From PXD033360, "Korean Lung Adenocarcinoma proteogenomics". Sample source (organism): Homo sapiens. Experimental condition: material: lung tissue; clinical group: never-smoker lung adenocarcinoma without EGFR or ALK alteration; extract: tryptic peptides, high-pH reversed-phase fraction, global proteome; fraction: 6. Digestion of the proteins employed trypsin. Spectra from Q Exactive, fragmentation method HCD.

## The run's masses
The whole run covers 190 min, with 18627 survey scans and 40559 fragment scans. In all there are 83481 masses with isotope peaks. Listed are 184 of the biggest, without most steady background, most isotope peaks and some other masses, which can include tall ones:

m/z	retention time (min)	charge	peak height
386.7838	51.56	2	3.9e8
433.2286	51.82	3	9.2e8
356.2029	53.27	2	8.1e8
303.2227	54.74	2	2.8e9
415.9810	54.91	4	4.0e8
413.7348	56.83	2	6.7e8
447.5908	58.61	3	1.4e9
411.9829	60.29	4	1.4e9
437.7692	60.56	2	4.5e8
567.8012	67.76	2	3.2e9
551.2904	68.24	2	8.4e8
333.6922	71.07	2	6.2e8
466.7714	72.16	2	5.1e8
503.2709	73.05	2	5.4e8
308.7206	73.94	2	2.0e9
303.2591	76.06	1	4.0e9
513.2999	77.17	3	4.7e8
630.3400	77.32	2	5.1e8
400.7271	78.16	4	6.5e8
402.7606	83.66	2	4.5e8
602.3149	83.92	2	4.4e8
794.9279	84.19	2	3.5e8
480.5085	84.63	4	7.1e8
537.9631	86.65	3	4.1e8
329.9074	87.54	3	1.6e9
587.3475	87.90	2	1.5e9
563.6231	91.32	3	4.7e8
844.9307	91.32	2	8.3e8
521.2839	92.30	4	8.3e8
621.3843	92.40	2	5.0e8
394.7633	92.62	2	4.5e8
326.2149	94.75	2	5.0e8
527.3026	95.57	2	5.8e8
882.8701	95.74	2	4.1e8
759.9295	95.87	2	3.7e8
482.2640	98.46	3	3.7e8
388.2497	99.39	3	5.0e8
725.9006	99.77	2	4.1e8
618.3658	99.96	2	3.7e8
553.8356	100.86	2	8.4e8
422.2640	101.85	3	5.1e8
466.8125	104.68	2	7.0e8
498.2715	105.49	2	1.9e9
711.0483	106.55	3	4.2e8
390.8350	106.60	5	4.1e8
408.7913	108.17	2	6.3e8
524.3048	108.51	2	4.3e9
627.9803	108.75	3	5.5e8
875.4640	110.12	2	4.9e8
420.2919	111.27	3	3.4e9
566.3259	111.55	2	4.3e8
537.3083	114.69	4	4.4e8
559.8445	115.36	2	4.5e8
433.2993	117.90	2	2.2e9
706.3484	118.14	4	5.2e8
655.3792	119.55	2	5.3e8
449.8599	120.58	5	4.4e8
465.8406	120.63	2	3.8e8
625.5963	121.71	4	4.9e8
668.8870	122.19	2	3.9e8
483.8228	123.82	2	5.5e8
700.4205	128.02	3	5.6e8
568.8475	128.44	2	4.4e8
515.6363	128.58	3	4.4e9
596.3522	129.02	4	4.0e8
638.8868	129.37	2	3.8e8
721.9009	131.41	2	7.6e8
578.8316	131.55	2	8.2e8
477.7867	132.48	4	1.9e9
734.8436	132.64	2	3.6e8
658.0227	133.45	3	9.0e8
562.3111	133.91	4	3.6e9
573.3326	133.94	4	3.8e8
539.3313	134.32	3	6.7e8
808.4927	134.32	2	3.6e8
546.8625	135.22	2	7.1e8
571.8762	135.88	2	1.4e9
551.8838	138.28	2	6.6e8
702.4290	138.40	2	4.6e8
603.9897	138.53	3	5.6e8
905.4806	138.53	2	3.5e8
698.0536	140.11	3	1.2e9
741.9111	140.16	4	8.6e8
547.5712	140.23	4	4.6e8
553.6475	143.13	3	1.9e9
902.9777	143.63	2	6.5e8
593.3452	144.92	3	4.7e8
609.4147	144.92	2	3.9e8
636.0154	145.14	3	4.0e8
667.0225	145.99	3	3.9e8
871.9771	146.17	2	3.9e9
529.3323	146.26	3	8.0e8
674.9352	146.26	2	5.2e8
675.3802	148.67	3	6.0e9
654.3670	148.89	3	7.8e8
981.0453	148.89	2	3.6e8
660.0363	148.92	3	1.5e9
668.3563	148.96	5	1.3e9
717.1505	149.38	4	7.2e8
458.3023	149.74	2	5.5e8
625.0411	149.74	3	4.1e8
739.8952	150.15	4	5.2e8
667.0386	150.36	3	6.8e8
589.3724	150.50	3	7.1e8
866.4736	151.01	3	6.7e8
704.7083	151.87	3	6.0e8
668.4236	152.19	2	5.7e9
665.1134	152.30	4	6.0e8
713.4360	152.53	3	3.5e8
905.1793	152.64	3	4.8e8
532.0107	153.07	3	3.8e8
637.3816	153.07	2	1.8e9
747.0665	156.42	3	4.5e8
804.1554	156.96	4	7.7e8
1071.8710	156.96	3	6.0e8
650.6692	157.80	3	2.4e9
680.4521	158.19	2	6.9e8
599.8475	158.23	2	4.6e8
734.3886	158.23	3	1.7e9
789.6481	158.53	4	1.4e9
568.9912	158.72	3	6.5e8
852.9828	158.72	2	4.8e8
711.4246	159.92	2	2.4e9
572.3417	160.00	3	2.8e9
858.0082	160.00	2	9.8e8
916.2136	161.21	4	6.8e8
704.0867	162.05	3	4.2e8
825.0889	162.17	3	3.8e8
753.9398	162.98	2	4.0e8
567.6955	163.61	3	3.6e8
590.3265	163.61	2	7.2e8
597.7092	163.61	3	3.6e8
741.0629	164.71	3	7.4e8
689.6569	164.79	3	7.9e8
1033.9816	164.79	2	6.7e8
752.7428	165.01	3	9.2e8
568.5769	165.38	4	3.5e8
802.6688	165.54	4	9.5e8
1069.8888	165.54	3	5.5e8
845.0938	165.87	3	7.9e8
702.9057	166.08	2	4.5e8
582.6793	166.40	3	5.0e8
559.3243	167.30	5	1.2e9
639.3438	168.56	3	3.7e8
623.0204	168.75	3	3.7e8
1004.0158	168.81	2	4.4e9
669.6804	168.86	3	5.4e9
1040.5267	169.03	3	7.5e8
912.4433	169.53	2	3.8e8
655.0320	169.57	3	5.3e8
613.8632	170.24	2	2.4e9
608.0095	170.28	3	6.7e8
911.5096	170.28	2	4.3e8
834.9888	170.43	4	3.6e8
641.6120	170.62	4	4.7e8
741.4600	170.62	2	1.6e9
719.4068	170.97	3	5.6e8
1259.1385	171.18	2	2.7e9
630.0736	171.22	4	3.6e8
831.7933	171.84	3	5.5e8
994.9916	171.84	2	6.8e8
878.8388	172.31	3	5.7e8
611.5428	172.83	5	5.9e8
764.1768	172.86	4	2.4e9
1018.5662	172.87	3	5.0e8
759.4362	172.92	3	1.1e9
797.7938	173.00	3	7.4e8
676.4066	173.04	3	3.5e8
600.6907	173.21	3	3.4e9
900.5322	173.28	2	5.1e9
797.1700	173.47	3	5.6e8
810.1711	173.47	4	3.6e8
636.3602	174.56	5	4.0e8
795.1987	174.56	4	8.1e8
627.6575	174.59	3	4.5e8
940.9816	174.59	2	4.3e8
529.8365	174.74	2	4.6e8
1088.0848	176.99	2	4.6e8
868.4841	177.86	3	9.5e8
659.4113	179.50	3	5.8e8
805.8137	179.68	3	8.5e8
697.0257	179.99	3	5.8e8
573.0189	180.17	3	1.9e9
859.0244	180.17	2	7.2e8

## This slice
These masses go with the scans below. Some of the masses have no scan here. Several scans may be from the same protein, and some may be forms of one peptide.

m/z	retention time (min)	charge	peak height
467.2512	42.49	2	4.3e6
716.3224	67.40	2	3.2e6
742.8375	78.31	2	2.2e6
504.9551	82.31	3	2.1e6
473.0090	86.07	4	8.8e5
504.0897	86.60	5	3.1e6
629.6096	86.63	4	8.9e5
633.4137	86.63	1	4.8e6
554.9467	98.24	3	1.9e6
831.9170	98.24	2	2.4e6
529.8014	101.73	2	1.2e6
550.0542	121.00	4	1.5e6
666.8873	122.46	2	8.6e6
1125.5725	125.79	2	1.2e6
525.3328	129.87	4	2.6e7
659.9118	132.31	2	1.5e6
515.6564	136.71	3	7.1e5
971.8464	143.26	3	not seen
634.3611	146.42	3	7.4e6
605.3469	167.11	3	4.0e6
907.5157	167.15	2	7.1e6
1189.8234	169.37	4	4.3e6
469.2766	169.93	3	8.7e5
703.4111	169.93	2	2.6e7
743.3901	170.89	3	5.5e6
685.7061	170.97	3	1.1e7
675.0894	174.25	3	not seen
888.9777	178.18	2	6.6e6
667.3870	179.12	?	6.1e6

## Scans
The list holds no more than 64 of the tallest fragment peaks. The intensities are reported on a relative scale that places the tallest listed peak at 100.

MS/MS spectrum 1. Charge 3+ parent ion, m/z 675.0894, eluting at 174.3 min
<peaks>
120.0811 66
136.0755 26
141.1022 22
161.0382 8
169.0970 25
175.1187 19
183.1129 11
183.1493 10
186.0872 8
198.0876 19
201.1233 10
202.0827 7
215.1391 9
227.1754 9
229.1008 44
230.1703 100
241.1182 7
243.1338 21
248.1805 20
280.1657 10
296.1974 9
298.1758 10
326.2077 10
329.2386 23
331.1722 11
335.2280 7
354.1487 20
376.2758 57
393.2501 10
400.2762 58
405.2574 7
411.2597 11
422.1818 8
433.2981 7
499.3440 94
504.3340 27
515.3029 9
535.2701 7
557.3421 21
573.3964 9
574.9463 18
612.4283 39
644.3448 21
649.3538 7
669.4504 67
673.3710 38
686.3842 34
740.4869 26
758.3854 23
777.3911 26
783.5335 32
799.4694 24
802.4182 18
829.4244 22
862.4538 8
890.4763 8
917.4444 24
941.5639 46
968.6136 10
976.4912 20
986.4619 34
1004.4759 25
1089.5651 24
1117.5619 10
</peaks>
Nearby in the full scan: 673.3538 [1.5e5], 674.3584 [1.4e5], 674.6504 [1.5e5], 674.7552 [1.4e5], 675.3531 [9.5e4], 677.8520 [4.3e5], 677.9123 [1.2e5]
Top candidate: unknown

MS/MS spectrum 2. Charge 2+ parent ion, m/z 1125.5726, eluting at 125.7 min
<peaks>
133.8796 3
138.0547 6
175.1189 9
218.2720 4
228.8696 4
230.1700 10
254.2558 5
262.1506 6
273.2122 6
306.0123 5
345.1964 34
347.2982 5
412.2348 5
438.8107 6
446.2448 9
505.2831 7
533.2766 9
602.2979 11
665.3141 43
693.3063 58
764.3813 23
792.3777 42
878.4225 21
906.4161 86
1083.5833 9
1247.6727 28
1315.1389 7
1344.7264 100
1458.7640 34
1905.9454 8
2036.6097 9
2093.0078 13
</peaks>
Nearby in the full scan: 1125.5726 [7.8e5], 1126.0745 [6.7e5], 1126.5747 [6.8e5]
Top candidate: [TMT6plex]-DTSC[Carbamidomethyl]VNPPTVQNAYIVSR (0.99)
Protein: Complement factor H (CFH, P08603)
Ions assigned: y1 (175.1189), y2 (262.1506), y11 (1247.6727), y12 (1344.7264), y13 (1458.7640), y17 (1905.9454), b1 (345.1964), b2 (446.2448), b3 (533.2766), b4 (693.3063), b5 (792.3777), b6 (906.4161), a3 (505.2831), a4 (665.3141), a5 (764.3813), a6 (878.4225), whole tag (230.1700)

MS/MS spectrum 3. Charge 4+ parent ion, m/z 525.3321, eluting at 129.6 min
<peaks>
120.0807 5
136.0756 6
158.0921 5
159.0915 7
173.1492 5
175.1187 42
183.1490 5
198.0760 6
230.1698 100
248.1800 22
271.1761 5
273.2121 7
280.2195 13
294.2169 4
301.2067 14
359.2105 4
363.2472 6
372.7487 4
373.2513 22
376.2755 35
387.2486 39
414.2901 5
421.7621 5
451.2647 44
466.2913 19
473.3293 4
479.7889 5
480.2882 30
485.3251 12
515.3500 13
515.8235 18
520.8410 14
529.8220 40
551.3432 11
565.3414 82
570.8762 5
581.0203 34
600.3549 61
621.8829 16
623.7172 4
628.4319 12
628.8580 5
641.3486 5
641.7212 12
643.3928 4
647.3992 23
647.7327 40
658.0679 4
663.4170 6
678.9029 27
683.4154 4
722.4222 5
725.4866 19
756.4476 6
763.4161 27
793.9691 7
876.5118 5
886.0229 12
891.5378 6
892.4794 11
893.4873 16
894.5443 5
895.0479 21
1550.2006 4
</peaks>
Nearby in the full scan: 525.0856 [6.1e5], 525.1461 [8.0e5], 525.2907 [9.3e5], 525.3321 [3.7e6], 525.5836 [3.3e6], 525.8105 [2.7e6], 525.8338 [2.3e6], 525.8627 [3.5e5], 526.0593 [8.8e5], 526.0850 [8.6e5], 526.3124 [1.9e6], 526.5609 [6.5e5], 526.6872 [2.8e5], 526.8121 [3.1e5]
Top candidate: [TMT6plex]-K[TMT6plex]GEWVALNPLRK[TMT6plex] (0.99)
Protein: Complement factor H (CFH, P08603)
Ions assigned: y1 (376.2755), y6^2 (485.3251), y7^2 (520.8410), y9^2 (663.4170), y11^2 (756.4476), b1^2 (294.2169), b3^2 (387.2486), b4^2 (480.2882), b5^2 (529.8220), b6^2 (565.3414), b7^2 (621.8829), b8^2 (678.9029), y2-NH3 (515.3500), y3-NH3 (628.4319), y4-NH3 (725.4866), y4-NH3^2 (363.2472), imm W (159.0915), whole tag (230.1698)

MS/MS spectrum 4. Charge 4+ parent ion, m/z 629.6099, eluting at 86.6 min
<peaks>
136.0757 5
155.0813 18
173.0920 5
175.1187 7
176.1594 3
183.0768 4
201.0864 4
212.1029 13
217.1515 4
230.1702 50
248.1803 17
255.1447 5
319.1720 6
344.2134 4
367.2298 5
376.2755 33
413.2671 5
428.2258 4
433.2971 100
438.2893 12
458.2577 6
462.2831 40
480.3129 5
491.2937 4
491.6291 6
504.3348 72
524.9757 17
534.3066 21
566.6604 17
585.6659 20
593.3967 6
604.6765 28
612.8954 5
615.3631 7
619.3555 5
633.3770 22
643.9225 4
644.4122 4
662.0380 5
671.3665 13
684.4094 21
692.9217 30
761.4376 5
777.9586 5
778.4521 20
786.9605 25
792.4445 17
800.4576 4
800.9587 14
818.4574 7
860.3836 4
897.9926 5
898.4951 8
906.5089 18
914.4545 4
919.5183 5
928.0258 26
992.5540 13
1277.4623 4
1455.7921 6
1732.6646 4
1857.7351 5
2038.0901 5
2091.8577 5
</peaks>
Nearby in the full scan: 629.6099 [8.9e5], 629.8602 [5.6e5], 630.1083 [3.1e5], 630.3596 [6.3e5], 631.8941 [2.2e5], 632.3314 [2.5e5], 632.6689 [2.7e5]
Top candidate: [TMT6plex]-HLLRPRPGLDSEPGGAEAGK[TMT6plex] (0.99)
Protein: Neurobeachin-like protein 2 (NBEAL2, Q6ZNJ1)
Ions assigned: y1 (376.2755), y2 (433.2971), y2^2 (217.1515), y3 (504.3348), y4 (633.3770), y6 (761.4376), y7 (818.4574), y8^2 (458.2577), b1 (367.2298), b2 (480.3129), b3 (593.3967), b10^2 (692.9217), b10^3 (462.2831), b11^3 (491.2937), b12^2 (800.9587), b12^3 (534.3066), b13^3 (566.6604), b14^3 (585.6659), b15^2 (906.5089), b15^3 (604.6765), b17^3 (671.3665), y4-H2O (615.3631), b10-NH3^2 (684.4094), b12-NH3^2 (792.4445), b15-NH3^2 (897.9926), internal PG (155.0813), internal AE-CO (173.0920), internal AE-H2O (183.0768), internal AE (201.0864), internal PGG (212.1029), whole tag (230.1702), b11^3 M+1 (491.6291), b15-NH3^2 M+1 (898.4951)

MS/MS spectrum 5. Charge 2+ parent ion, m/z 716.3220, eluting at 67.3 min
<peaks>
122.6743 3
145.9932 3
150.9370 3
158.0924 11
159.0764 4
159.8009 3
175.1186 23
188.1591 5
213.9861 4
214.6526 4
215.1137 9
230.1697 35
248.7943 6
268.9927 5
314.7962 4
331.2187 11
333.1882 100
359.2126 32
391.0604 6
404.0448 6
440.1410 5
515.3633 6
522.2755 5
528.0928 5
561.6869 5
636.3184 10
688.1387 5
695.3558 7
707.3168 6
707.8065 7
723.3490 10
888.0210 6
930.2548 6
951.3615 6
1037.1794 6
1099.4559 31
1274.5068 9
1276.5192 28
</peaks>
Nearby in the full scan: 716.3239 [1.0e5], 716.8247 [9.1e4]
Top candidate: [TMT6plex]-EYNSC[Carbamidomethyl]TDTGR (0.98)
Protein: 72 kDa type IV collagenase (MMP2, P08253)
Ions assigned: y1 (175.1186), y3 (333.1882), b1 (359.2126), b2 (522.2755), b3 (636.3184), b4 (723.3490), b7 (1099.4559), y1-NH3 (158.0924), y2-NH3 (215.1137), a1 (331.2187), a4 (695.3558), parent-H2O^2 (707.3168), parent-NH3^2 (707.8065), internal TG (159.0764), whole tag (230.1697)

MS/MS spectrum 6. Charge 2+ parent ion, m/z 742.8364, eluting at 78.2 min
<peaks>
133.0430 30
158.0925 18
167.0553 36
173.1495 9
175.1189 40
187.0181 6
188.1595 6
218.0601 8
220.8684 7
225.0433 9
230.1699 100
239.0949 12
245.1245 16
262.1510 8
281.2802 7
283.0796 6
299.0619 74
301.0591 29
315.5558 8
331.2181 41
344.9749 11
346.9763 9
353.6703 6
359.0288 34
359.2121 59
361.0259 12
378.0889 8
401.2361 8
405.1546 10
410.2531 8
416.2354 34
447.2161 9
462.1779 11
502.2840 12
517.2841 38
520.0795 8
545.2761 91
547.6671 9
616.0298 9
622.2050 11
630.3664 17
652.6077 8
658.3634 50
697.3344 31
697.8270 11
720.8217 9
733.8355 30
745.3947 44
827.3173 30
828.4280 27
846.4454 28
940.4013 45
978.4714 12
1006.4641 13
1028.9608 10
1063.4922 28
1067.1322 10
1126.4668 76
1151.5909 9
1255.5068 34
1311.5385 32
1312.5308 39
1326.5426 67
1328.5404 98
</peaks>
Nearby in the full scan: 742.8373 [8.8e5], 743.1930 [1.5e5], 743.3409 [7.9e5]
Top candidate: [TMT6plex]-EGELSTC[Carbamidomethyl]GC[Carbamidomethyl]SR (0.99)
Protein: Protein Wnt-5a (WNT5A, P41221) (or a close relative)
Ions assigned: y1 (175.1189), y2 (262.1510), y7 (827.3173), y8 (940.4013), y10 (1126.4668), b1 (359.2121), b2 (416.2354), b3 (545.2761), b4 (658.3634), b5 (745.3947), b6 (846.4454), b7 (1006.4641), b8 (1063.4922), y1-NH3 (158.0925), y2-NH3 (245.1245), y3-NH3 (405.1546), y4-NH3 (462.1779), y5-NH3 (622.2050), b6-H2O (828.4280), a1 (331.2181), a3 (517.2841), a4 (630.3664), parent-H2O^2 (733.8355), internal C[Carbamidomethyl]G (218.0601), internal C[Carbamidomethyl]GC[Carbamidomethyl] (378.0889), imm C(cam) (133.0430), whole tag (230.1699)

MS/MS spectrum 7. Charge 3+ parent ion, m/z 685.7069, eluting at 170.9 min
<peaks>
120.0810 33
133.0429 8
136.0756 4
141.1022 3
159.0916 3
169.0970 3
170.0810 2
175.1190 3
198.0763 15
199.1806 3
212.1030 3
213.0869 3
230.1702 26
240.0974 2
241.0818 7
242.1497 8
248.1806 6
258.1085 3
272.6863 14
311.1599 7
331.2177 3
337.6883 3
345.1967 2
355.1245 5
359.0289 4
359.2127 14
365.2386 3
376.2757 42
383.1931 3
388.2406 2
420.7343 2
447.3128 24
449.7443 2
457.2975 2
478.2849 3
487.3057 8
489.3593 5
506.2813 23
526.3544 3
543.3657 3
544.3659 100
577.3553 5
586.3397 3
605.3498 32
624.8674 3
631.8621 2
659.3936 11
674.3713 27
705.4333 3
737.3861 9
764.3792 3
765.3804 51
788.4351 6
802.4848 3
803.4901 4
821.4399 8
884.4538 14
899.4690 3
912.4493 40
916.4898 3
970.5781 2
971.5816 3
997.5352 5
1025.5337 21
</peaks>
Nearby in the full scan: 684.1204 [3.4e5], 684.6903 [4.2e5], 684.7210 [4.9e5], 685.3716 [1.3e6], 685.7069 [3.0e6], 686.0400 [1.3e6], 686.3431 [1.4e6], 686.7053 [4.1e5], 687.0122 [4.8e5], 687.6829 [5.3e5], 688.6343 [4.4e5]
Top candidate: [TMT6plex]-EFVC[Carbamidomethyl]FLLQEDPAK[TMT6plex] picked at isotope +1 (0.99)
Protein: Triple functional domain protein (TRIO, O75962)
Ions assigned: y1 (376.2757), y2 (447.3128), y3 (544.3659), y3^2 (272.6863), y4 (659.3936), y5 (788.4351), y6 (916.4898), b1 (359.2127), b2 (506.2813), b3 (605.3498), b4 (765.3804), b5 (912.4493), b6 (1025.5337), y3-H2O (526.3544), y6-NH3 (899.4690), y6-H2O^2 (449.7443), a1 (331.2177), a2 (478.2849), a3 (577.3553), a4 (737.3861), a5 (884.4538), a6 (997.5352), internal PA-CO (141.1022), internal PA (169.0970), internal DP (213.0869), internal QE-H2O (240.0974), internal LQ (242.1497), internal QE (258.1085), imm F (120.0810), imm C(cam) (133.0429), whole tag (230.1702)

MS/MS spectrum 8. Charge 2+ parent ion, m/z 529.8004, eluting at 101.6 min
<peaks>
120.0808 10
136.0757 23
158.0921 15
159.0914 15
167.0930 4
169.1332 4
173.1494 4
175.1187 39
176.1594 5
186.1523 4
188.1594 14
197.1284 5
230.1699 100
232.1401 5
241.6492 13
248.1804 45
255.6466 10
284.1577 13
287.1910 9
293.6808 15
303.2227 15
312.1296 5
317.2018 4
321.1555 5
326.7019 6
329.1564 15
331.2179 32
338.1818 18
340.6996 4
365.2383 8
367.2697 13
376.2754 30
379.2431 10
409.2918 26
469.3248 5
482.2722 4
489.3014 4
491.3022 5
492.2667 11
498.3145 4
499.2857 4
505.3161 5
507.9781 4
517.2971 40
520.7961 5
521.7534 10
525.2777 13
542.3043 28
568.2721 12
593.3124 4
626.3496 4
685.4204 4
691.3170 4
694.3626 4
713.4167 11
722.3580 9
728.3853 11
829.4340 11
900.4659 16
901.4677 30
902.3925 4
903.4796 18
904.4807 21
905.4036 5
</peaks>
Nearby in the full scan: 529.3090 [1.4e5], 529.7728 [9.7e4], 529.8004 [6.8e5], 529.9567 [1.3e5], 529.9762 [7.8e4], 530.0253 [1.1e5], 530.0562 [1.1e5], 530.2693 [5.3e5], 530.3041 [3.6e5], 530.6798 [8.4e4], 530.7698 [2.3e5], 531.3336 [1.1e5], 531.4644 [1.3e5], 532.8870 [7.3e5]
Top candidate: [TMT6plex]-TWPVNGR (0.95)
Protein: Xaa-Pro aminopeptidase 3 (XPNPEP3, Q9NQH7)
Ions assigned: y1 (175.1187), y2 (232.1401), y5 (542.3043), y6 (728.3853), b1 (331.2179), b2 (517.2971), b4 (713.4167), y1-NH3 (158.0921), y3-NH3 (329.1564), y5-NH3 (525.2777), b2-H2O (499.2857), a1 (303.2227), a2 (489.3014), a4 (685.4204), parent-H2O^2 (520.7961), imm W (159.0914), whole tag (230.1699)

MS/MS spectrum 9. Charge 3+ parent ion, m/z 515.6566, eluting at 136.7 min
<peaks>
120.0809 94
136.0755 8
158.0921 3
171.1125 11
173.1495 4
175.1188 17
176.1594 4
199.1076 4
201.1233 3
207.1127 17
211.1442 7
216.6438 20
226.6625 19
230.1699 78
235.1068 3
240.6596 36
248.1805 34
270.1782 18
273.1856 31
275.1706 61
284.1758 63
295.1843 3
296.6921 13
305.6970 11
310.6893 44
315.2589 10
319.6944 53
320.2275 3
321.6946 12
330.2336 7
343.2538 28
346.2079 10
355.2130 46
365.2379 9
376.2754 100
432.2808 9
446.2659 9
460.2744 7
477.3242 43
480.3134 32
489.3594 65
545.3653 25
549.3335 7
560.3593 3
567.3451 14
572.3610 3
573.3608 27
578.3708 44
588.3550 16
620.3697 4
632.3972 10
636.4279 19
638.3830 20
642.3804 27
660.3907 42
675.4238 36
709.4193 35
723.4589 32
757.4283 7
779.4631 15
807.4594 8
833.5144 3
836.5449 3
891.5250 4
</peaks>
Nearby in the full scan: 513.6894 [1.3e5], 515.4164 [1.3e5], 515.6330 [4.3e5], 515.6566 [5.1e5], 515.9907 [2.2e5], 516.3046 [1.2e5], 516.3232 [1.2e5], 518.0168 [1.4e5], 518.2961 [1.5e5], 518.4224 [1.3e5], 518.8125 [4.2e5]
Top candidate: [TMT6plex]-IHSAALSFLK[TMT6plex] (0.99)
Protein: Volume-regulated anion channel subunit LRRC8C (LRRC8C, Q8TDW0)
Ions assigned: y1 (376.2754), y2 (489.3594), y3 (636.4279), y4 (723.4589), y5 (836.5449), b1 (343.2538), b2 (480.3134), b2^2 (240.6596), b3 (567.3451), b3^2 (284.1758), b4 (638.3830), b4^2 (319.6944), b5 (709.4193), b5^2 (355.2130), b3-H2O (549.3335), b3-H2O^2 (275.1706), b4-H2O (620.3697), b4-H2O^2 (310.6893), b5-H2O^2 (346.2079), b7-H2O (891.5250), b7-H2O^2 (446.2659), a1 (315.2589), internal LS (201.1233), internal SF-CO (207.1127), internal SF (235.1068), imm F (120.0809), whole tag (230.1699)

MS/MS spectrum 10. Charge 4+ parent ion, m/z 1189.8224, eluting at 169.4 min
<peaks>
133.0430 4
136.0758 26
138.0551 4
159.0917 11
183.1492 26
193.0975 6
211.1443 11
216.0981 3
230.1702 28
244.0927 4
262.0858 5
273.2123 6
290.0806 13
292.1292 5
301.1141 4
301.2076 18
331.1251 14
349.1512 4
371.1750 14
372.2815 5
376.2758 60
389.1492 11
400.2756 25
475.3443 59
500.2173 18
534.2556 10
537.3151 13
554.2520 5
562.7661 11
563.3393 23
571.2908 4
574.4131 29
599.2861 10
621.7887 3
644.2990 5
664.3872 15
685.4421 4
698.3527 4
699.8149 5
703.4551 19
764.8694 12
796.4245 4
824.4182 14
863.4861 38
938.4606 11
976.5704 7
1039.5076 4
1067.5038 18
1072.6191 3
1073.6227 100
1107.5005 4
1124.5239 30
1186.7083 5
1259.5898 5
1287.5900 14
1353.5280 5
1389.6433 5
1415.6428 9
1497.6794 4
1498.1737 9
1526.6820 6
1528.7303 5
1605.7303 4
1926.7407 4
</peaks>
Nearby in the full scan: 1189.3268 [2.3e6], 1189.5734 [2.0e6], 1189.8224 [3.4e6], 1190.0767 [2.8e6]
Top candidate: [TMT6plex]-AVYTC[Carbamidomethyl]NEGYQLLGEINYREC[Carbamidomethyl]DTDGWTNDIPIC[Carbamidomethyl]EVVK[TMT6plex] picked at isotope +3 (0.90); else [TMT6plex]-AVYTC[Carbamidomethyl]NEGYQLLGEINYREC[Carbamidomethyl]DTDGWTN[Deamidated]DIPIC[Carbamidomethyl]EVVK[TMT6plex] picked at isotope +2 (0.05)
The extra dalton could be deamidation or an isotope peak.
Protein: Complement factor H (CFH, P08603)
Ions assigned, assuming the first: y1 (376.2758), y2 (475.3443), y3 (574.4131), y4 (703.4551), y5 (863.4861), y6 (976.5704), y7 (1073.6227), y7^2 (537.3151), y8 (1186.7083), b1 (301.2076), b2 (400.2756), b3 (563.3393), b4 (664.3872), b5 (824.4182), b6 (938.4606), b7 (1067.5038), b8 (1124.5239), b9 (1287.5900), b10 (1415.6428), b11 (1528.7303), b21^2 (1389.6433), b23^2 (1497.6794), y4-H2O (685.4421), y19-H2O^2 (1259.5898), b8-NH3 (1107.5005), a1 (273.2123), a2 (372.2815), a5 (796.4245), a7 (1039.5076), internal IP-CO (183.1492), internal IP (211.1443), internal TN (216.0981), internal NE (244.0927), internal TC[Carbamidomethyl] (262.0858), internal EC[Carbamidomethyl] (290.0806), internal YQ (292.1292), internal NEG (301.1141), internal TND (331.1251), internal GYQ (349.1512), internal PIC[Carbamidomethyl] (371.1750), internal C[Carbamidomethyl]EV (389.1492), internal PIC[Carbamidomethyl]E (500.2173), internal PIC[Carbamidomethyl]EV (599.2861), internal PIC[Carbamidomethyl]EVV (698.3527), imm C(cam) (133.0430), imm Y (136.0758), imm W (159.0917), whole tag (230.1702), b23^2 M+1 (1498.1737)

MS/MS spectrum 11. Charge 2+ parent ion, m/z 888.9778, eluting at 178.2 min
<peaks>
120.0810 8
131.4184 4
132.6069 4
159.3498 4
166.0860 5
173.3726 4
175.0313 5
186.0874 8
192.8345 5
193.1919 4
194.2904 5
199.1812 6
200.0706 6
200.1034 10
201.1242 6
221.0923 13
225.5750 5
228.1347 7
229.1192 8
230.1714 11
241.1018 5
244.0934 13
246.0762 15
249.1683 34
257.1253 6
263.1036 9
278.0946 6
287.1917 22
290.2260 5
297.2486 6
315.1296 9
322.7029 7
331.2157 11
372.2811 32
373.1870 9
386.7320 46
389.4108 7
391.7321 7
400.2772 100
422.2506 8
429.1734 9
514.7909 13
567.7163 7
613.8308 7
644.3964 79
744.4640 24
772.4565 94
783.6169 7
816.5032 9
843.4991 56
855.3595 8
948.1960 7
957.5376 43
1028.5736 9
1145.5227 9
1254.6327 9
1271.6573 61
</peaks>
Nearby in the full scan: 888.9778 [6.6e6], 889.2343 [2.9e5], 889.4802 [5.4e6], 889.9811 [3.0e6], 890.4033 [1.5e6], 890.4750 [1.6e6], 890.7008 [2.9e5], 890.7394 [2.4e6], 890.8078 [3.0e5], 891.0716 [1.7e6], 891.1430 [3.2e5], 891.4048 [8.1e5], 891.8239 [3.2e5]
Top candidate: [TMT6plex]-GLPFQANAQDIINF (0.99)
Protein: G-rich sequence factor 1 (GRSF1, Q12849)
Ions assigned: y1 (166.0860), b1 (287.1917), b2 (400.2772), b4 (644.3964), b5 (772.4565), b6 (843.4991), b7 (957.5376), b8 (1028.5736), b10 (1271.6573), y2-NH3 (263.1036), b10-NH3 (1254.6327), a2 (372.2811), a5 (744.4640), internal AN (186.0874), internal QA (200.1034), internal DI-CO (201.1242), internal IN (228.1347), internal DI (229.1192), internal QD (244.0934), internal ANA (257.1253), internal AQD (315.1296), internal PFQ (373.1870), internal NAQD (429.1734), imm F (120.0810), whole tag (230.1714)

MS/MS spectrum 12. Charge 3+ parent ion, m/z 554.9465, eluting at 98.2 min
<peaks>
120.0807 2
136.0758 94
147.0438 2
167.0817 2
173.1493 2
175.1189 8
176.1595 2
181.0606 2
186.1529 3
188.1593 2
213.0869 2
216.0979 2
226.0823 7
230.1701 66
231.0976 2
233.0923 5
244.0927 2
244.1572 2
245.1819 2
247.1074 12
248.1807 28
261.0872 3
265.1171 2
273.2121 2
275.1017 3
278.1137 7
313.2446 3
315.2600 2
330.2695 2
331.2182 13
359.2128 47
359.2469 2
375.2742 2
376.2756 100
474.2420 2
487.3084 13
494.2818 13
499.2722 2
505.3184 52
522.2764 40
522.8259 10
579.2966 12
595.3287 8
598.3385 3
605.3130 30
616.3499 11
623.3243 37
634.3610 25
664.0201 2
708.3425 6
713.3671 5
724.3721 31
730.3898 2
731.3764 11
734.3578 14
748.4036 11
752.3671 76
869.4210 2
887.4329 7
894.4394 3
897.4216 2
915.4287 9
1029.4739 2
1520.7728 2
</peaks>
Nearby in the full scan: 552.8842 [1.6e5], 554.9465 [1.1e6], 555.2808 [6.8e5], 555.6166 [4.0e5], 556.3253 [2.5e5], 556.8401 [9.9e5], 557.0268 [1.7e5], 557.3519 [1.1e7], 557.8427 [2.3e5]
Top candidate: [TMT6plex]-EYTEYNEEK[TMT6plex] (0.99)
Protein: STAM-binding protein (STAMBP, O95630)
Ions assigned: y1 (376.2756), y2 (505.3184), y3 (634.3610), y4 (748.4036), b1 (359.2128), b2 (522.2764), b3 (623.3243), b4 (752.3671), b5 (915.4287), b6 (1029.4739), y1-NH3 (359.2469), y2-H2O (487.3084), y2-H2O^2 (244.1572), y3-H2O (616.3499), y4-H2O (730.3898), y4-NH3 (731.3764), y5-NH3 (894.4394), b3-H2O (605.3130), b4-H2O (734.3578), b5-H2O (897.4216), a1 (331.2182), a2 (494.2818), a3 (595.3287), a4 (724.3721), a5 (887.4329), internal TE-H2O (213.0869), internal NE-CO (216.0979), internal NE-H2O (226.0823), internal TE (231.0976), internal NE (244.0927), internal YT-H2O (247.1074), internal YT (265.1171), internal YN (278.1137), imm Y (136.0758), whole tag (230.1701)

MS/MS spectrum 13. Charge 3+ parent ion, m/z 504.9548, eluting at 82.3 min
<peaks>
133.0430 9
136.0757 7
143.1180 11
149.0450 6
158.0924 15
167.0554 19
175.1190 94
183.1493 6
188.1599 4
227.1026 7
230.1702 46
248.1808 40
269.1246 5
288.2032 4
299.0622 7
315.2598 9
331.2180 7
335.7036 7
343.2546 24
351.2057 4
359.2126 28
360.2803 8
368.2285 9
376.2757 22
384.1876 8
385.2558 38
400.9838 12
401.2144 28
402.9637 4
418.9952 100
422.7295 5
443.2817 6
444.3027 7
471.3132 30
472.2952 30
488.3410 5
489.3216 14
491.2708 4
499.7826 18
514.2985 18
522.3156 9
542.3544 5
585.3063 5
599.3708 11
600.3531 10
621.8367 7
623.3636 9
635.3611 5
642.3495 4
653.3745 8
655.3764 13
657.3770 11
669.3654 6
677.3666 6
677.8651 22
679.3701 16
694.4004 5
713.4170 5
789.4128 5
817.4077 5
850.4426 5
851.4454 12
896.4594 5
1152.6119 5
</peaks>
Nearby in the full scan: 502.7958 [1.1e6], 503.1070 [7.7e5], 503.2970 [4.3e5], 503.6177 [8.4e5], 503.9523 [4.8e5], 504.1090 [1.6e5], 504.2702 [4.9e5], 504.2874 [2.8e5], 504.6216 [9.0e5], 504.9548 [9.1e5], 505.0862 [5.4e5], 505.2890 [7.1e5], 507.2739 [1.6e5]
Top candidate: [TMT6plex]-LQQNERLPER picked at isotope +1 (0.99)
Protein: Neurobeachin-like protein 2 (NBEAL2, Q6ZNJ1)
Ions assigned: y1 (175.1190), y3 (401.2144), y4 (514.2985), y5^2 (335.7036), y9^2 (585.3063), b1 (343.2546), b2 (471.3132), b3 (599.3708), b4 (713.4170), b6^2 (499.7826), y1-NH3 (158.0924), y3-NH3 (384.1876), y5-NH3 (653.3745), y7-NH3 (896.4594), b6-NH3^2 (491.2708), a1 (315.2598), whole tag (230.1702)

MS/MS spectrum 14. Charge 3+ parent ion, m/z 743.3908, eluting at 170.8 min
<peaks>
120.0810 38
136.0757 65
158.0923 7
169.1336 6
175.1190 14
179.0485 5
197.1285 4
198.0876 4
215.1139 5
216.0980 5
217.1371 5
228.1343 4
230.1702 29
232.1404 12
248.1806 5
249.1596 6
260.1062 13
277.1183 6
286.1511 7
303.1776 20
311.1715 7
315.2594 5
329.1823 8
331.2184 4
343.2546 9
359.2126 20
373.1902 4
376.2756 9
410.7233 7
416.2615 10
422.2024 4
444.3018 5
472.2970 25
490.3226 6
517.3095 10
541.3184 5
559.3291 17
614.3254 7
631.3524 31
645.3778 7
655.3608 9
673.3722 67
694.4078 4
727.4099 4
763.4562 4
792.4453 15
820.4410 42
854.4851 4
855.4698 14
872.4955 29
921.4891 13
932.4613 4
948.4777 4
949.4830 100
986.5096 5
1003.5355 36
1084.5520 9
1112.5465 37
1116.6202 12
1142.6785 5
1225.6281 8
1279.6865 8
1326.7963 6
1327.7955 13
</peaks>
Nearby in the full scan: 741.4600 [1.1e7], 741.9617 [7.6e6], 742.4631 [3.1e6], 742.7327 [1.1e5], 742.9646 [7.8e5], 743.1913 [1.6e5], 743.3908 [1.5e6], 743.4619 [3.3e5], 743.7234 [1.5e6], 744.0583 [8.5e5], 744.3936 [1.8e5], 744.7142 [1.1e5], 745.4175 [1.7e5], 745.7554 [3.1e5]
Top candidate: [TMT6plex]-EISNFEYLMQLNTIAGR (0.99)
Protein: Neurobeachin-like protein 2 (NBEAL2, Q6ZNJ1)
Ions assigned: y1 (175.1190), y2 (232.1404), y3 (303.1776), y4 (416.2615), y5 (517.3095), y6 (631.3524), y8 (872.4955), y9 (1003.5355), y10 (1116.6202), y11 (1279.6865), b1 (359.2126), b2 (472.2970), b3 (559.3291), b4 (673.3722), b5 (820.4410), b6 (949.4830), b7 (1112.5465), b8 (1225.6281), y1-NH3 (158.0923), y2-NH3 (215.1139), y3-NH3 (286.1511), y6-NH3 (614.3254), y7-NH3 (727.4099), y8-H2O (854.4851), y8-NH3 (855.4698), y9-NH3 (986.5096), b3-H2O (541.3184), b4-H2O (655.3608), b6-NH3 (932.4613), a1 (331.2184), a2 (444.3018), a4 (645.3778), a5 (792.4453), a6 (921.4891), a7 (1084.5520), internal NT-H2O (198.0876), internal NT (216.0980), internal LN (228.1343), internal MQ (260.1062), internal FE (277.1183), internal LNT-H2O (311.1715), internal LNT (329.1823), internal LMQ (373.1902), imm F (120.0810), imm Y (136.0757), whole tag (230.1702)

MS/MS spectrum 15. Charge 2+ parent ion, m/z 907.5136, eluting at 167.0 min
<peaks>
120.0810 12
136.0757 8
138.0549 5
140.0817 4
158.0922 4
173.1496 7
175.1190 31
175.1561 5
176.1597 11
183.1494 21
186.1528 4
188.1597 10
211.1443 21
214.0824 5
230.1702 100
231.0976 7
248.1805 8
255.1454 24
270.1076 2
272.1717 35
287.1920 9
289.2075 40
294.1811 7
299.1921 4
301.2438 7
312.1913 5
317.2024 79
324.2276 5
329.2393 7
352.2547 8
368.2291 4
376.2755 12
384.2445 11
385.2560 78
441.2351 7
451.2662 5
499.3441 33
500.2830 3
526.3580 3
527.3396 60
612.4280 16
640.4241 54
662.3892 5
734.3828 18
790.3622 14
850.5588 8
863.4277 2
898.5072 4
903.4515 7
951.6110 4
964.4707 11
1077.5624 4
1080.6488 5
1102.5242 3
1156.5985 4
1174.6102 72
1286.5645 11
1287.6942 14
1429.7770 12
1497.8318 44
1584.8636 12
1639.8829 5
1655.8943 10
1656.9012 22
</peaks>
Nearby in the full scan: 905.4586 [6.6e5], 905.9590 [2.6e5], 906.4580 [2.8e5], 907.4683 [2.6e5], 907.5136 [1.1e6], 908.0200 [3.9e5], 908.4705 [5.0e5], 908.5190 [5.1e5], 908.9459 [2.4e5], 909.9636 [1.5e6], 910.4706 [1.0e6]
Top candidate: [TMT6plex]-SPILPITEFSDIPR (0.99)
Protein: Lamina-associated polypeptide 2, isoforms beta/gamma (TMPO, P42167)
Ions assigned: y1 (175.1190), y2 (272.1717), y3 (385.2560), y4 (500.2830), y6 (734.3828), y7 (863.4277), y8 (964.4707), y9 (1077.5624), y10 (1174.6102), y11 (1287.6942), y13 (1497.8318), b1 (317.2024), b3 (527.3396), b4 (640.4241), b6 (850.5588), b7 (951.6110), b8 (1080.6488), b11 (1429.7770), y1-NH3 (158.0922), y2-NH3 (255.1454), y3-NH3 (368.2291), y10-H2O (1156.5985), a1 (289.2075), a3 (499.3441), a4 (612.4280), parent-H2O^2 (898.5072), internal PI-CO (183.1494), internal PI (211.1443), internal TE (231.0976), internal PIT-H2O (294.1811), internal PIT (312.1913), internal PIL (324.2276), internal PITE (441.2351), imm F (120.0810), whole tag (230.1702)

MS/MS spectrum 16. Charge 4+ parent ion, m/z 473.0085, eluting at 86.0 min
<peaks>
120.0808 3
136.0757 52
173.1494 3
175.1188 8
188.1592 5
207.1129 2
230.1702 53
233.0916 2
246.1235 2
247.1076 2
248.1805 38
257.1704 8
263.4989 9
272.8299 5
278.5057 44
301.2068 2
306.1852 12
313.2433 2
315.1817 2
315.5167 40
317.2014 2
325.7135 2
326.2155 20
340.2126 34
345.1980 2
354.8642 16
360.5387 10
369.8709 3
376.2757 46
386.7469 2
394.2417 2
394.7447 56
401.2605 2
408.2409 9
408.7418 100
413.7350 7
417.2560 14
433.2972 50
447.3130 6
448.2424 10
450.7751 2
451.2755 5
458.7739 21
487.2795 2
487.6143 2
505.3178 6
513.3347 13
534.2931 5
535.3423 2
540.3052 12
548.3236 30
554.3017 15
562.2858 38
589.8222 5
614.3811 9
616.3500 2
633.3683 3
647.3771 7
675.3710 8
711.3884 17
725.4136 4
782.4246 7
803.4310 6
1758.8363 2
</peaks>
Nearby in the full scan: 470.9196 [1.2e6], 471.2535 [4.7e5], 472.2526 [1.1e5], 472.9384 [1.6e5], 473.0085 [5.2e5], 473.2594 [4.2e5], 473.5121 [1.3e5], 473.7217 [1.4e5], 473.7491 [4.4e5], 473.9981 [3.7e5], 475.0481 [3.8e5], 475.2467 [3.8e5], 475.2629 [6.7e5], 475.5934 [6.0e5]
Top candidate: unknown

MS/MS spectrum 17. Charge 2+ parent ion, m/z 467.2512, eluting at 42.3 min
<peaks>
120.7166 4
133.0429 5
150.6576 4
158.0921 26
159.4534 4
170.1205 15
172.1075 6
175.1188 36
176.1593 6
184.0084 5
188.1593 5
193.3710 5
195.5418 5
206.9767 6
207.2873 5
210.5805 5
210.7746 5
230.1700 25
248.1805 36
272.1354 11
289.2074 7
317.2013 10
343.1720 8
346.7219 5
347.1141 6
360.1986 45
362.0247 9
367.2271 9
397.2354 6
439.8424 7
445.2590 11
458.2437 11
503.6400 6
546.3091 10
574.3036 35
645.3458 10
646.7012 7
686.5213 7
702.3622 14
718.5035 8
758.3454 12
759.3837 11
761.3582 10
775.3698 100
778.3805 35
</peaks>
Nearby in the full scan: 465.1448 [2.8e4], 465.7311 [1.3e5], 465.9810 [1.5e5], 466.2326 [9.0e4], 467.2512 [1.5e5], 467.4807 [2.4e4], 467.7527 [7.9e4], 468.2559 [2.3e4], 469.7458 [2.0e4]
Top candidate: [TMT6plex]-SQEAGGR (0.95)
Protein: CD151 antigen (CD151, P48509)
Ions assigned: y1 (175.1188), y4 (360.1986), b1 (317.2013), b2 (445.2590), b3 (574.3036), b4 (645.3458), b5 (702.3622), b6 (759.3837), y1-NH3 (158.0921), y3-NH3 (272.1354), y4-NH3 (343.1720), a1 (289.2074), a3 (546.3091), parent-H2O^2 (458.2437), whole tag (230.1700)

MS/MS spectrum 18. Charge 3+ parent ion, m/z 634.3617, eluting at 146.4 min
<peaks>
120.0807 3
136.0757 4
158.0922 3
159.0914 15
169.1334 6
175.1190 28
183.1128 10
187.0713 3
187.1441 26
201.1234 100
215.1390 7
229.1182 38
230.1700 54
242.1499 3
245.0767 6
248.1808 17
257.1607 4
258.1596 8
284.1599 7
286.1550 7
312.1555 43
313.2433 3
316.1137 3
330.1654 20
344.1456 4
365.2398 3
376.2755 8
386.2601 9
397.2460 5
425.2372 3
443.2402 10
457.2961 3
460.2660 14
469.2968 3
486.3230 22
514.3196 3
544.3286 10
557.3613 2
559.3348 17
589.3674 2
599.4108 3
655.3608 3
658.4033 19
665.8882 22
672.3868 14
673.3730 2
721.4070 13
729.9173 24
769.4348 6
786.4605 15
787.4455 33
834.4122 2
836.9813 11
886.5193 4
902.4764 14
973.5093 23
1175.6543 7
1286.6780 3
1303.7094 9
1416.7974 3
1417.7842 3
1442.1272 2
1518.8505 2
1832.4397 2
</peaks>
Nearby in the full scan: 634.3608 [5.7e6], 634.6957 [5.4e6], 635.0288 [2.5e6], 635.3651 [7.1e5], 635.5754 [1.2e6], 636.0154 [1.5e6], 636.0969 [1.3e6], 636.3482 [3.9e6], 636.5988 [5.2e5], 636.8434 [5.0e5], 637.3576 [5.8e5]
Top candidate: DLTIQK[TMT6plex]ADEVVWVR (0.99)
Protein: Aspartate--tRNA ligase, cytoplasmic (DARS1, P14868)
Ions assigned: y1 (175.1190), y3 (460.2660), y4 (559.3348), y5 (658.4033), y6 (787.4455), y7 (902.4764), y8 (973.5093), y9^2 (665.8882), y10^2 (729.9173), y11^2 (786.4605), y12^2 (836.9813), b2 (229.1182), b3 (330.1654), b11^2 (721.4070), y1-NH3 (158.0922), y2-NH3 (257.1607), y3-NH3 (443.2402), y6-H2O (769.4348), b3-H2O (312.1555), b4-H2O (425.2372), a2 (201.1234), internal AD (187.0713), internal LT-CO (187.1441), internal LT (215.1390), internal IQ (242.1499), internal DE (245.0767), internal VW-CO (258.1596), internal VW (286.1550), internal ADE (316.1137), internal DEV (344.1456), internal QK[TMT6plex] (486.3230), internal K[TMT6plex]AD (544.3286), internal QK[TMT6plex]A (557.3613), internal IQK[TMT6plex] (599.4108), internal QK[TMT6plex]AD (672.3868), internal K[TMT6plex]ADE (673.3730), imm W (159.0914), whole tag (230.1700)

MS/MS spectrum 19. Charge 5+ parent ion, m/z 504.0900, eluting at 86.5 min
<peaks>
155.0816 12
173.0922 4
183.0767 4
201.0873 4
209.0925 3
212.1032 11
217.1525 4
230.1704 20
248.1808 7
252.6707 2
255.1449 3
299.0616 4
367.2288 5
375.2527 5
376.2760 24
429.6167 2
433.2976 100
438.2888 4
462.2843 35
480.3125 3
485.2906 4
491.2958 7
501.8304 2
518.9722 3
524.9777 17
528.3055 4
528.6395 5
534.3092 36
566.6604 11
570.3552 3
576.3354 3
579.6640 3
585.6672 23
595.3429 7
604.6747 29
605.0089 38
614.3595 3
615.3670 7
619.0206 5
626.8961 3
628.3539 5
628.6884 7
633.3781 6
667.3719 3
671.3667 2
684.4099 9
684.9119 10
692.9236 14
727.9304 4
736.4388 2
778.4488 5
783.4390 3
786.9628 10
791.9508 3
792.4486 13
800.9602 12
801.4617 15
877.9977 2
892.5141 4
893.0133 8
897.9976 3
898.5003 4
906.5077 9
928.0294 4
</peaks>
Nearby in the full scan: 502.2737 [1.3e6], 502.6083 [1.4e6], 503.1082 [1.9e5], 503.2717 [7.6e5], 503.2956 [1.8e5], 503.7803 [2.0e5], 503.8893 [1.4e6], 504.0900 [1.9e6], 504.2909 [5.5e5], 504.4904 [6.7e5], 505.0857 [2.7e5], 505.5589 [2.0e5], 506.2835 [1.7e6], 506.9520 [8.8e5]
Top candidate: [TMT6plex]-HLLRPRPGLDSEPGGAEAGK[TMT6plex] picked at isotope +1 (0.99)
Protein: Neurobeachin-like protein 2 (NBEAL2, Q6ZNJ1)
Ions assigned: y1 (376.2760), y2 (433.2976), y2^2 (217.1525), y3^2 (252.6707), y4 (633.3781), b1 (367.2288), b2 (480.3125), b4^2 (375.2527), b6^2 (501.8304), b10^2 (692.9236), b10^3 (462.2843), b11^2 (736.4388), b11^3 (491.2958), b12^2 (800.9602), b12^3 (534.3092), b13^3 (566.6604), b14^2 (877.9977), b14^3 (585.6672), b15^2 (906.5077), b15^3 (604.6747), b16^3 (628.3539), b17^3 (671.3667), y4-H2O (615.3670), b8-NH3^2 (570.3552), b9-NH3^2 (626.8961), b10-NH3^2 (684.4099), b11-NH3^2 (727.9304), b12-H2O^2 (791.9508), b12-NH3^2 (792.4486), b15-NH3^2 (897.9976), internal PG (155.0816), internal AE-CO (173.0922), internal AE-H2O (183.0767), internal AE (201.0873), internal PGG (212.1032), whole tag (230.1704), b15^3 M+1 (605.0089), b16^3 M+1 (628.6884), b10-NH3^2 M+1 (684.9119), b12^2 M+1 (801.4617), b15-NH3^2 M+1 (898.5003)

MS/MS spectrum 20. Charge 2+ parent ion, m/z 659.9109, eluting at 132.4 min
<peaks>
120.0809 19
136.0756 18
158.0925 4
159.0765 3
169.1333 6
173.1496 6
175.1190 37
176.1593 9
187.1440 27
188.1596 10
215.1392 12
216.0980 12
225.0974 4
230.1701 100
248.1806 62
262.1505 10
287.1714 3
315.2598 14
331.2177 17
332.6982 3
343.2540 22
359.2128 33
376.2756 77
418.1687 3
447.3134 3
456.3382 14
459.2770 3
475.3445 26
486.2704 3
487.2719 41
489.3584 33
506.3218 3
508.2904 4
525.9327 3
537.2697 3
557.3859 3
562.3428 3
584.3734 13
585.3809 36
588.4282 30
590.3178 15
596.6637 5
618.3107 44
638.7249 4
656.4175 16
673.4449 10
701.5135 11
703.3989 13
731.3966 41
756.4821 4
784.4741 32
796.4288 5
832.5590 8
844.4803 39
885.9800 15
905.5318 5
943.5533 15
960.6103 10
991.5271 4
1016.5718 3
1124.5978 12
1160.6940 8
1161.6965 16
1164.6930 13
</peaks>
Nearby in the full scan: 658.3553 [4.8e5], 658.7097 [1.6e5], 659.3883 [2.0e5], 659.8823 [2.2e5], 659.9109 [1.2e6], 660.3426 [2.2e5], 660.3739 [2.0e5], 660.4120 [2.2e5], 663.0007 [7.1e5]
Top candidate: [TMT6plex]-EQMILVK[TMT6plex] (0.99)
Protein: Conserved oligomeric Golgi complex subunit 7 (COG7, P83436)
Ions assigned: y1 (376.2756), y2 (475.3445), y3 (588.4282), y4 (701.5135), y5 (832.5590), y6 (960.6103), b1 (359.2128), b2 (487.2719), b3 (618.3107), b4 (731.3966), b5 (844.4803), b6 (943.5533), a1 (331.2177), a2 (459.2770), a3 (590.3178), a4 (703.3989), whole tag (230.1701)

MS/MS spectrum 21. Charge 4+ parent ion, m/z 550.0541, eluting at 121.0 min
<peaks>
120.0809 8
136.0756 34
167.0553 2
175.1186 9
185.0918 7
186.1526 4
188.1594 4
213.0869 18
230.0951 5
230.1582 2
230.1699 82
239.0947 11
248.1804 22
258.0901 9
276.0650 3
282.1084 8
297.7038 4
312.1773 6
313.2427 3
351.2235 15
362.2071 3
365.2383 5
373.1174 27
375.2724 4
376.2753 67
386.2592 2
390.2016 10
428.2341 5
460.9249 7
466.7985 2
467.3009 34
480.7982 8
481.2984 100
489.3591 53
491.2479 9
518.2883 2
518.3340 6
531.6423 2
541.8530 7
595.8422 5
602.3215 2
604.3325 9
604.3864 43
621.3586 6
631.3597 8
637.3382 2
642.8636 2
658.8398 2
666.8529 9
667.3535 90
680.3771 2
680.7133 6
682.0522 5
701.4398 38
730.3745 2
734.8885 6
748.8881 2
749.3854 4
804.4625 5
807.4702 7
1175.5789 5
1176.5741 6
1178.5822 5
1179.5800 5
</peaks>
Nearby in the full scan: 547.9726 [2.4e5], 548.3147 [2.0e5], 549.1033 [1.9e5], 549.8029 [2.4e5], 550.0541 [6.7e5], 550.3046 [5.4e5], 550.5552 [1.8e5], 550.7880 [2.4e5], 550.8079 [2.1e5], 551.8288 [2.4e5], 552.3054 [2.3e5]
Top candidate: [TMT6plex]-C[Carbamidomethyl]TLK[TMT6plex]PC[Carbamidomethyl]DYPDIK[TMT6plex] (0.99)
Protein: Complement factor H (CFH, P08603)
Ions assigned: y1 (376.2753), y2 (489.3591), y3 (604.3864), y4 (701.4398), y4^2 (351.2235), b1 (390.2016), b2 (491.2479), b3 (604.3325), b4^2 (481.2984), b7^2 (667.3535), b8^2 (748.8881), b7-NH3^2 (658.8398), a1 (362.2071), internal PD-CO (185.0918), internal PD (213.0869), internal PC[Carbamidomethyl]-CO (230.0951), internal PC[Carbamidomethyl] (258.0901), internal C[Carbamidomethyl]D (276.0650), internal PC[Carbamidomethyl]D (373.1174), internal K[TMT6plex]PC[Carbamidomethyl]D (730.3745), imm Y (136.0756), whole tag (230.1699)

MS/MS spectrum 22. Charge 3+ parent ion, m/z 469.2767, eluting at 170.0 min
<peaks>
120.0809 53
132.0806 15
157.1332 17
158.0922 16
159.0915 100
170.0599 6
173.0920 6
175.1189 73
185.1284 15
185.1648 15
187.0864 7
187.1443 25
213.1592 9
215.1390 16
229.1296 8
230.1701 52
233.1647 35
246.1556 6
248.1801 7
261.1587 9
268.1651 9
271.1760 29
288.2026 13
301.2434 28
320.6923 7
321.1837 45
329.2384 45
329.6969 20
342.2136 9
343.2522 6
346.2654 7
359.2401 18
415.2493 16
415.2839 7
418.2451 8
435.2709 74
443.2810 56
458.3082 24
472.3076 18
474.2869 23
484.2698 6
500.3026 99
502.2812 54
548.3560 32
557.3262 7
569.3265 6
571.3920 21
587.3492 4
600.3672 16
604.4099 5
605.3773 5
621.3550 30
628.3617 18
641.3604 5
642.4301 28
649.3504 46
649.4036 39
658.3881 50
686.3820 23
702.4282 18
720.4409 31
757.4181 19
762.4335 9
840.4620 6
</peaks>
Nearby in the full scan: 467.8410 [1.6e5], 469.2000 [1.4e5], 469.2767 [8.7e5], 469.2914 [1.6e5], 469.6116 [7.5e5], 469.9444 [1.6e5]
Top candidate: [TMT6plex]-VNGWATLFLR (0.99)
Protein: Integrin alpha-3 (ITGA3, P26006)
Ions assigned: y1 (175.1189), y2 (288.2026), y3 (435.2709), y4 (548.3560), y5 (649.4036), y6 (720.4409), b1 (329.2384), b2 (443.2810), b3 (500.3026), b4 (686.3820), b5 (757.4181), y1-NH3 (158.0922), y2-NH3 (271.1760), y3-NH3 (418.2451), y6-H2O (702.4282), b6-H2O (840.4620), a1 (301.2434), a2 (415.2839), a3 (472.3076), a4 (658.3881), internal AT (173.0920), internal TL-CO (187.1443), internal TL (215.1390), internal LF-CO (233.1647), internal LF (261.1587), imm F (120.0809), imm W (159.0915), whole tag (230.1701)

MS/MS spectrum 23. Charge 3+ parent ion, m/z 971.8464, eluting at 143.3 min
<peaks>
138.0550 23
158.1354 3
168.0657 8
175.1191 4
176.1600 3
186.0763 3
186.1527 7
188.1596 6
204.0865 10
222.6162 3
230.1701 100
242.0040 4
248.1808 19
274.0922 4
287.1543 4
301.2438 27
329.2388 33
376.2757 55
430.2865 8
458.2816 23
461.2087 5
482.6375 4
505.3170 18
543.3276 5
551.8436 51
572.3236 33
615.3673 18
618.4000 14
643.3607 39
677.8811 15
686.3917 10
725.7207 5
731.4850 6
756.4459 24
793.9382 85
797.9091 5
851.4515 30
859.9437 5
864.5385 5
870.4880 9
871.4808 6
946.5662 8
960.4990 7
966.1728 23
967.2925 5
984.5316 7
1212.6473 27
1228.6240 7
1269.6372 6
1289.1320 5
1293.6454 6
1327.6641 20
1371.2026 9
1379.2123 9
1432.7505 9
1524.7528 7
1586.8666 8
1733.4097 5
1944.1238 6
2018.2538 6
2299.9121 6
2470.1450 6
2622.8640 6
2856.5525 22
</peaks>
Top candidate: [TMT6plex]-VENALNNLDDGASPGDRQSLLEK[TMT6plex] (0.99)
Protein: Protein Shroom2 (SHROOM2, Q13796)
Ions assigned: y1 (376.2757), y2 (505.3170), y3 (618.4000), y4 (731.4850), y7^2 (551.8436), y10^2 (686.3917), y13 (1586.8666), y13^2 (793.9382), y14^2 (851.4515), y21^2 (1228.6240), b1 (329.2388), b2 (458.2816), b3 (572.3236), b4 (643.3607), b5 (756.4459), b6 (870.4880), b7 (984.5316), b9 (1212.6473), b10 (1327.6641), b22^2 (1269.6372), y7-NH3^2 (543.3276), y10-NH3^2 (677.8811), b13-H2O (1524.7528), a1 (301.2438), a2 (430.2865), a4 (615.3673), parent-NH3^3 (966.1728), whole tag (230.1701)

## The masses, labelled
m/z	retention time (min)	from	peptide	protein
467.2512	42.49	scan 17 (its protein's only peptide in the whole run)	[TMT6plex]-SQEAGGR	CD151 (rests on one peptide)
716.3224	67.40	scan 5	[TMT6plex]-EYNSC[Carbamidomethyl]TDTGR	MMP2
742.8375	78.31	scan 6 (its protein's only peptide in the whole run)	[TMT6plex]-EGELSTC[Carbamidomethyl]GC[Carbamidomethyl]SR	WNT5A (or a close relative) (rests on one peptide)
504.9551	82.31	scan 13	[TMT6plex]-LQQNERLPER picked at isotope +1	NBEAL2
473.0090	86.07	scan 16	unlabelled	-
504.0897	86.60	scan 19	[TMT6plex]-HLLRPRPGLDSEPGGAEAGK[TMT6plex] picked at isotope +1	NBEAL2
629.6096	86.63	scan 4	[TMT6plex]-HLLRPRPGLDSEPGGAEAGK[TMT6plex]	NBEAL2
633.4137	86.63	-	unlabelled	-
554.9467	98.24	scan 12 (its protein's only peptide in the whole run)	[TMT6plex]-EYTEYNEEK[TMT6plex]	STAMBP (rests on one peptide)
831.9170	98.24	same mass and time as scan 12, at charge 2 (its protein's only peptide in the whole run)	[TMT6plex]-EYTEYNEEK[TMT6plex]	STAMBP (rests on one peptide)
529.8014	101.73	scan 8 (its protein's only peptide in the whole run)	[TMT6plex]-TWPVNGR	XPNPEP3 (rests on one peptide)
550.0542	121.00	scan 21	[TMT6plex]-C[Carbamidomethyl]TLK[TMT6plex]PC[Carbamidomethyl]DYPDIK[TMT6plex]	CFH
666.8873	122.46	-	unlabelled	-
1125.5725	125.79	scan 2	[TMT6plex]-DTSC[Carbamidomethyl]VNPPTVQNAYIVSR	CFH
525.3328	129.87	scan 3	[TMT6plex]-K[TMT6plex]GEWVALNPLRK[TMT6plex]	CFH
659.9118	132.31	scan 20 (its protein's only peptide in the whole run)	[TMT6plex]-EQMILVK[TMT6plex]	COG7 (rests on one peptide)
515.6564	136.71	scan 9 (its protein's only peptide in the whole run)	[TMT6plex]-IHSAALSFLK[TMT6plex]	LRRC8C (rests on one peptide)
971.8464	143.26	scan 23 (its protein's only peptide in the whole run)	[TMT6plex]-VENALNNLDDGASPGDRQSLLEK[TMT6plex]	SHROOM2 (rests on one peptide)
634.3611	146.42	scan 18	DLTIQK[TMT6plex]ADEVVWVR	DARS1
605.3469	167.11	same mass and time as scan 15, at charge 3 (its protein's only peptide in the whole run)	[TMT6plex]-SPILPITEFSDIPR	TMPO (rests on one peptide)
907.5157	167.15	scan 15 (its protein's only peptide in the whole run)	[TMT6plex]-SPILPITEFSDIPR	TMPO (rests on one peptide)
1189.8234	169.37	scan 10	[TMT6plex]-AVYTC[Carbamidomethyl]NEGYQLLGEINYREC[Carbamidomethyl]DTDGWTNDIPIC[Carbamidomethyl]EVVK[TMT6plex] picked at isotope +3	CFH
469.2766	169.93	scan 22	[TMT6plex]-VNGWATLFLR	ITGA3
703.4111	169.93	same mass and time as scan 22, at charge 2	[TMT6plex]-VNGWATLFLR	ITGA3
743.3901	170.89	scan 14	[TMT6plex]-EISNFEYLMQLNTIAGR	NBEAL2
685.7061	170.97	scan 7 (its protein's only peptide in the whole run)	[TMT6plex]-EFVC[Carbamidomethyl]FLLQEDPAK[TMT6plex] picked at isotope +1	TRIO (rests on one peptide)
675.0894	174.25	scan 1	unlabelled	-
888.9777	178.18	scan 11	[TMT6plex]-GLPFQANAQDIINF	GRSF1
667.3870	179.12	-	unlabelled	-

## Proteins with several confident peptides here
- Scans 2, 3, 10 and 21: 4 peptides of Complement factor H (CFH, P08603). These scans cover residues 68-79, 110-145, 320-331 and 1045-1062 of its 1231 residues.
- Scans 4, 13, 14 and 19: 3 peptides of Neurobeachin-like protein 2 (NBEAL2, Q6ZNJ1). These scans cover residues 535-554, 1186-1195 and 2072-2088 of its 2754 residues.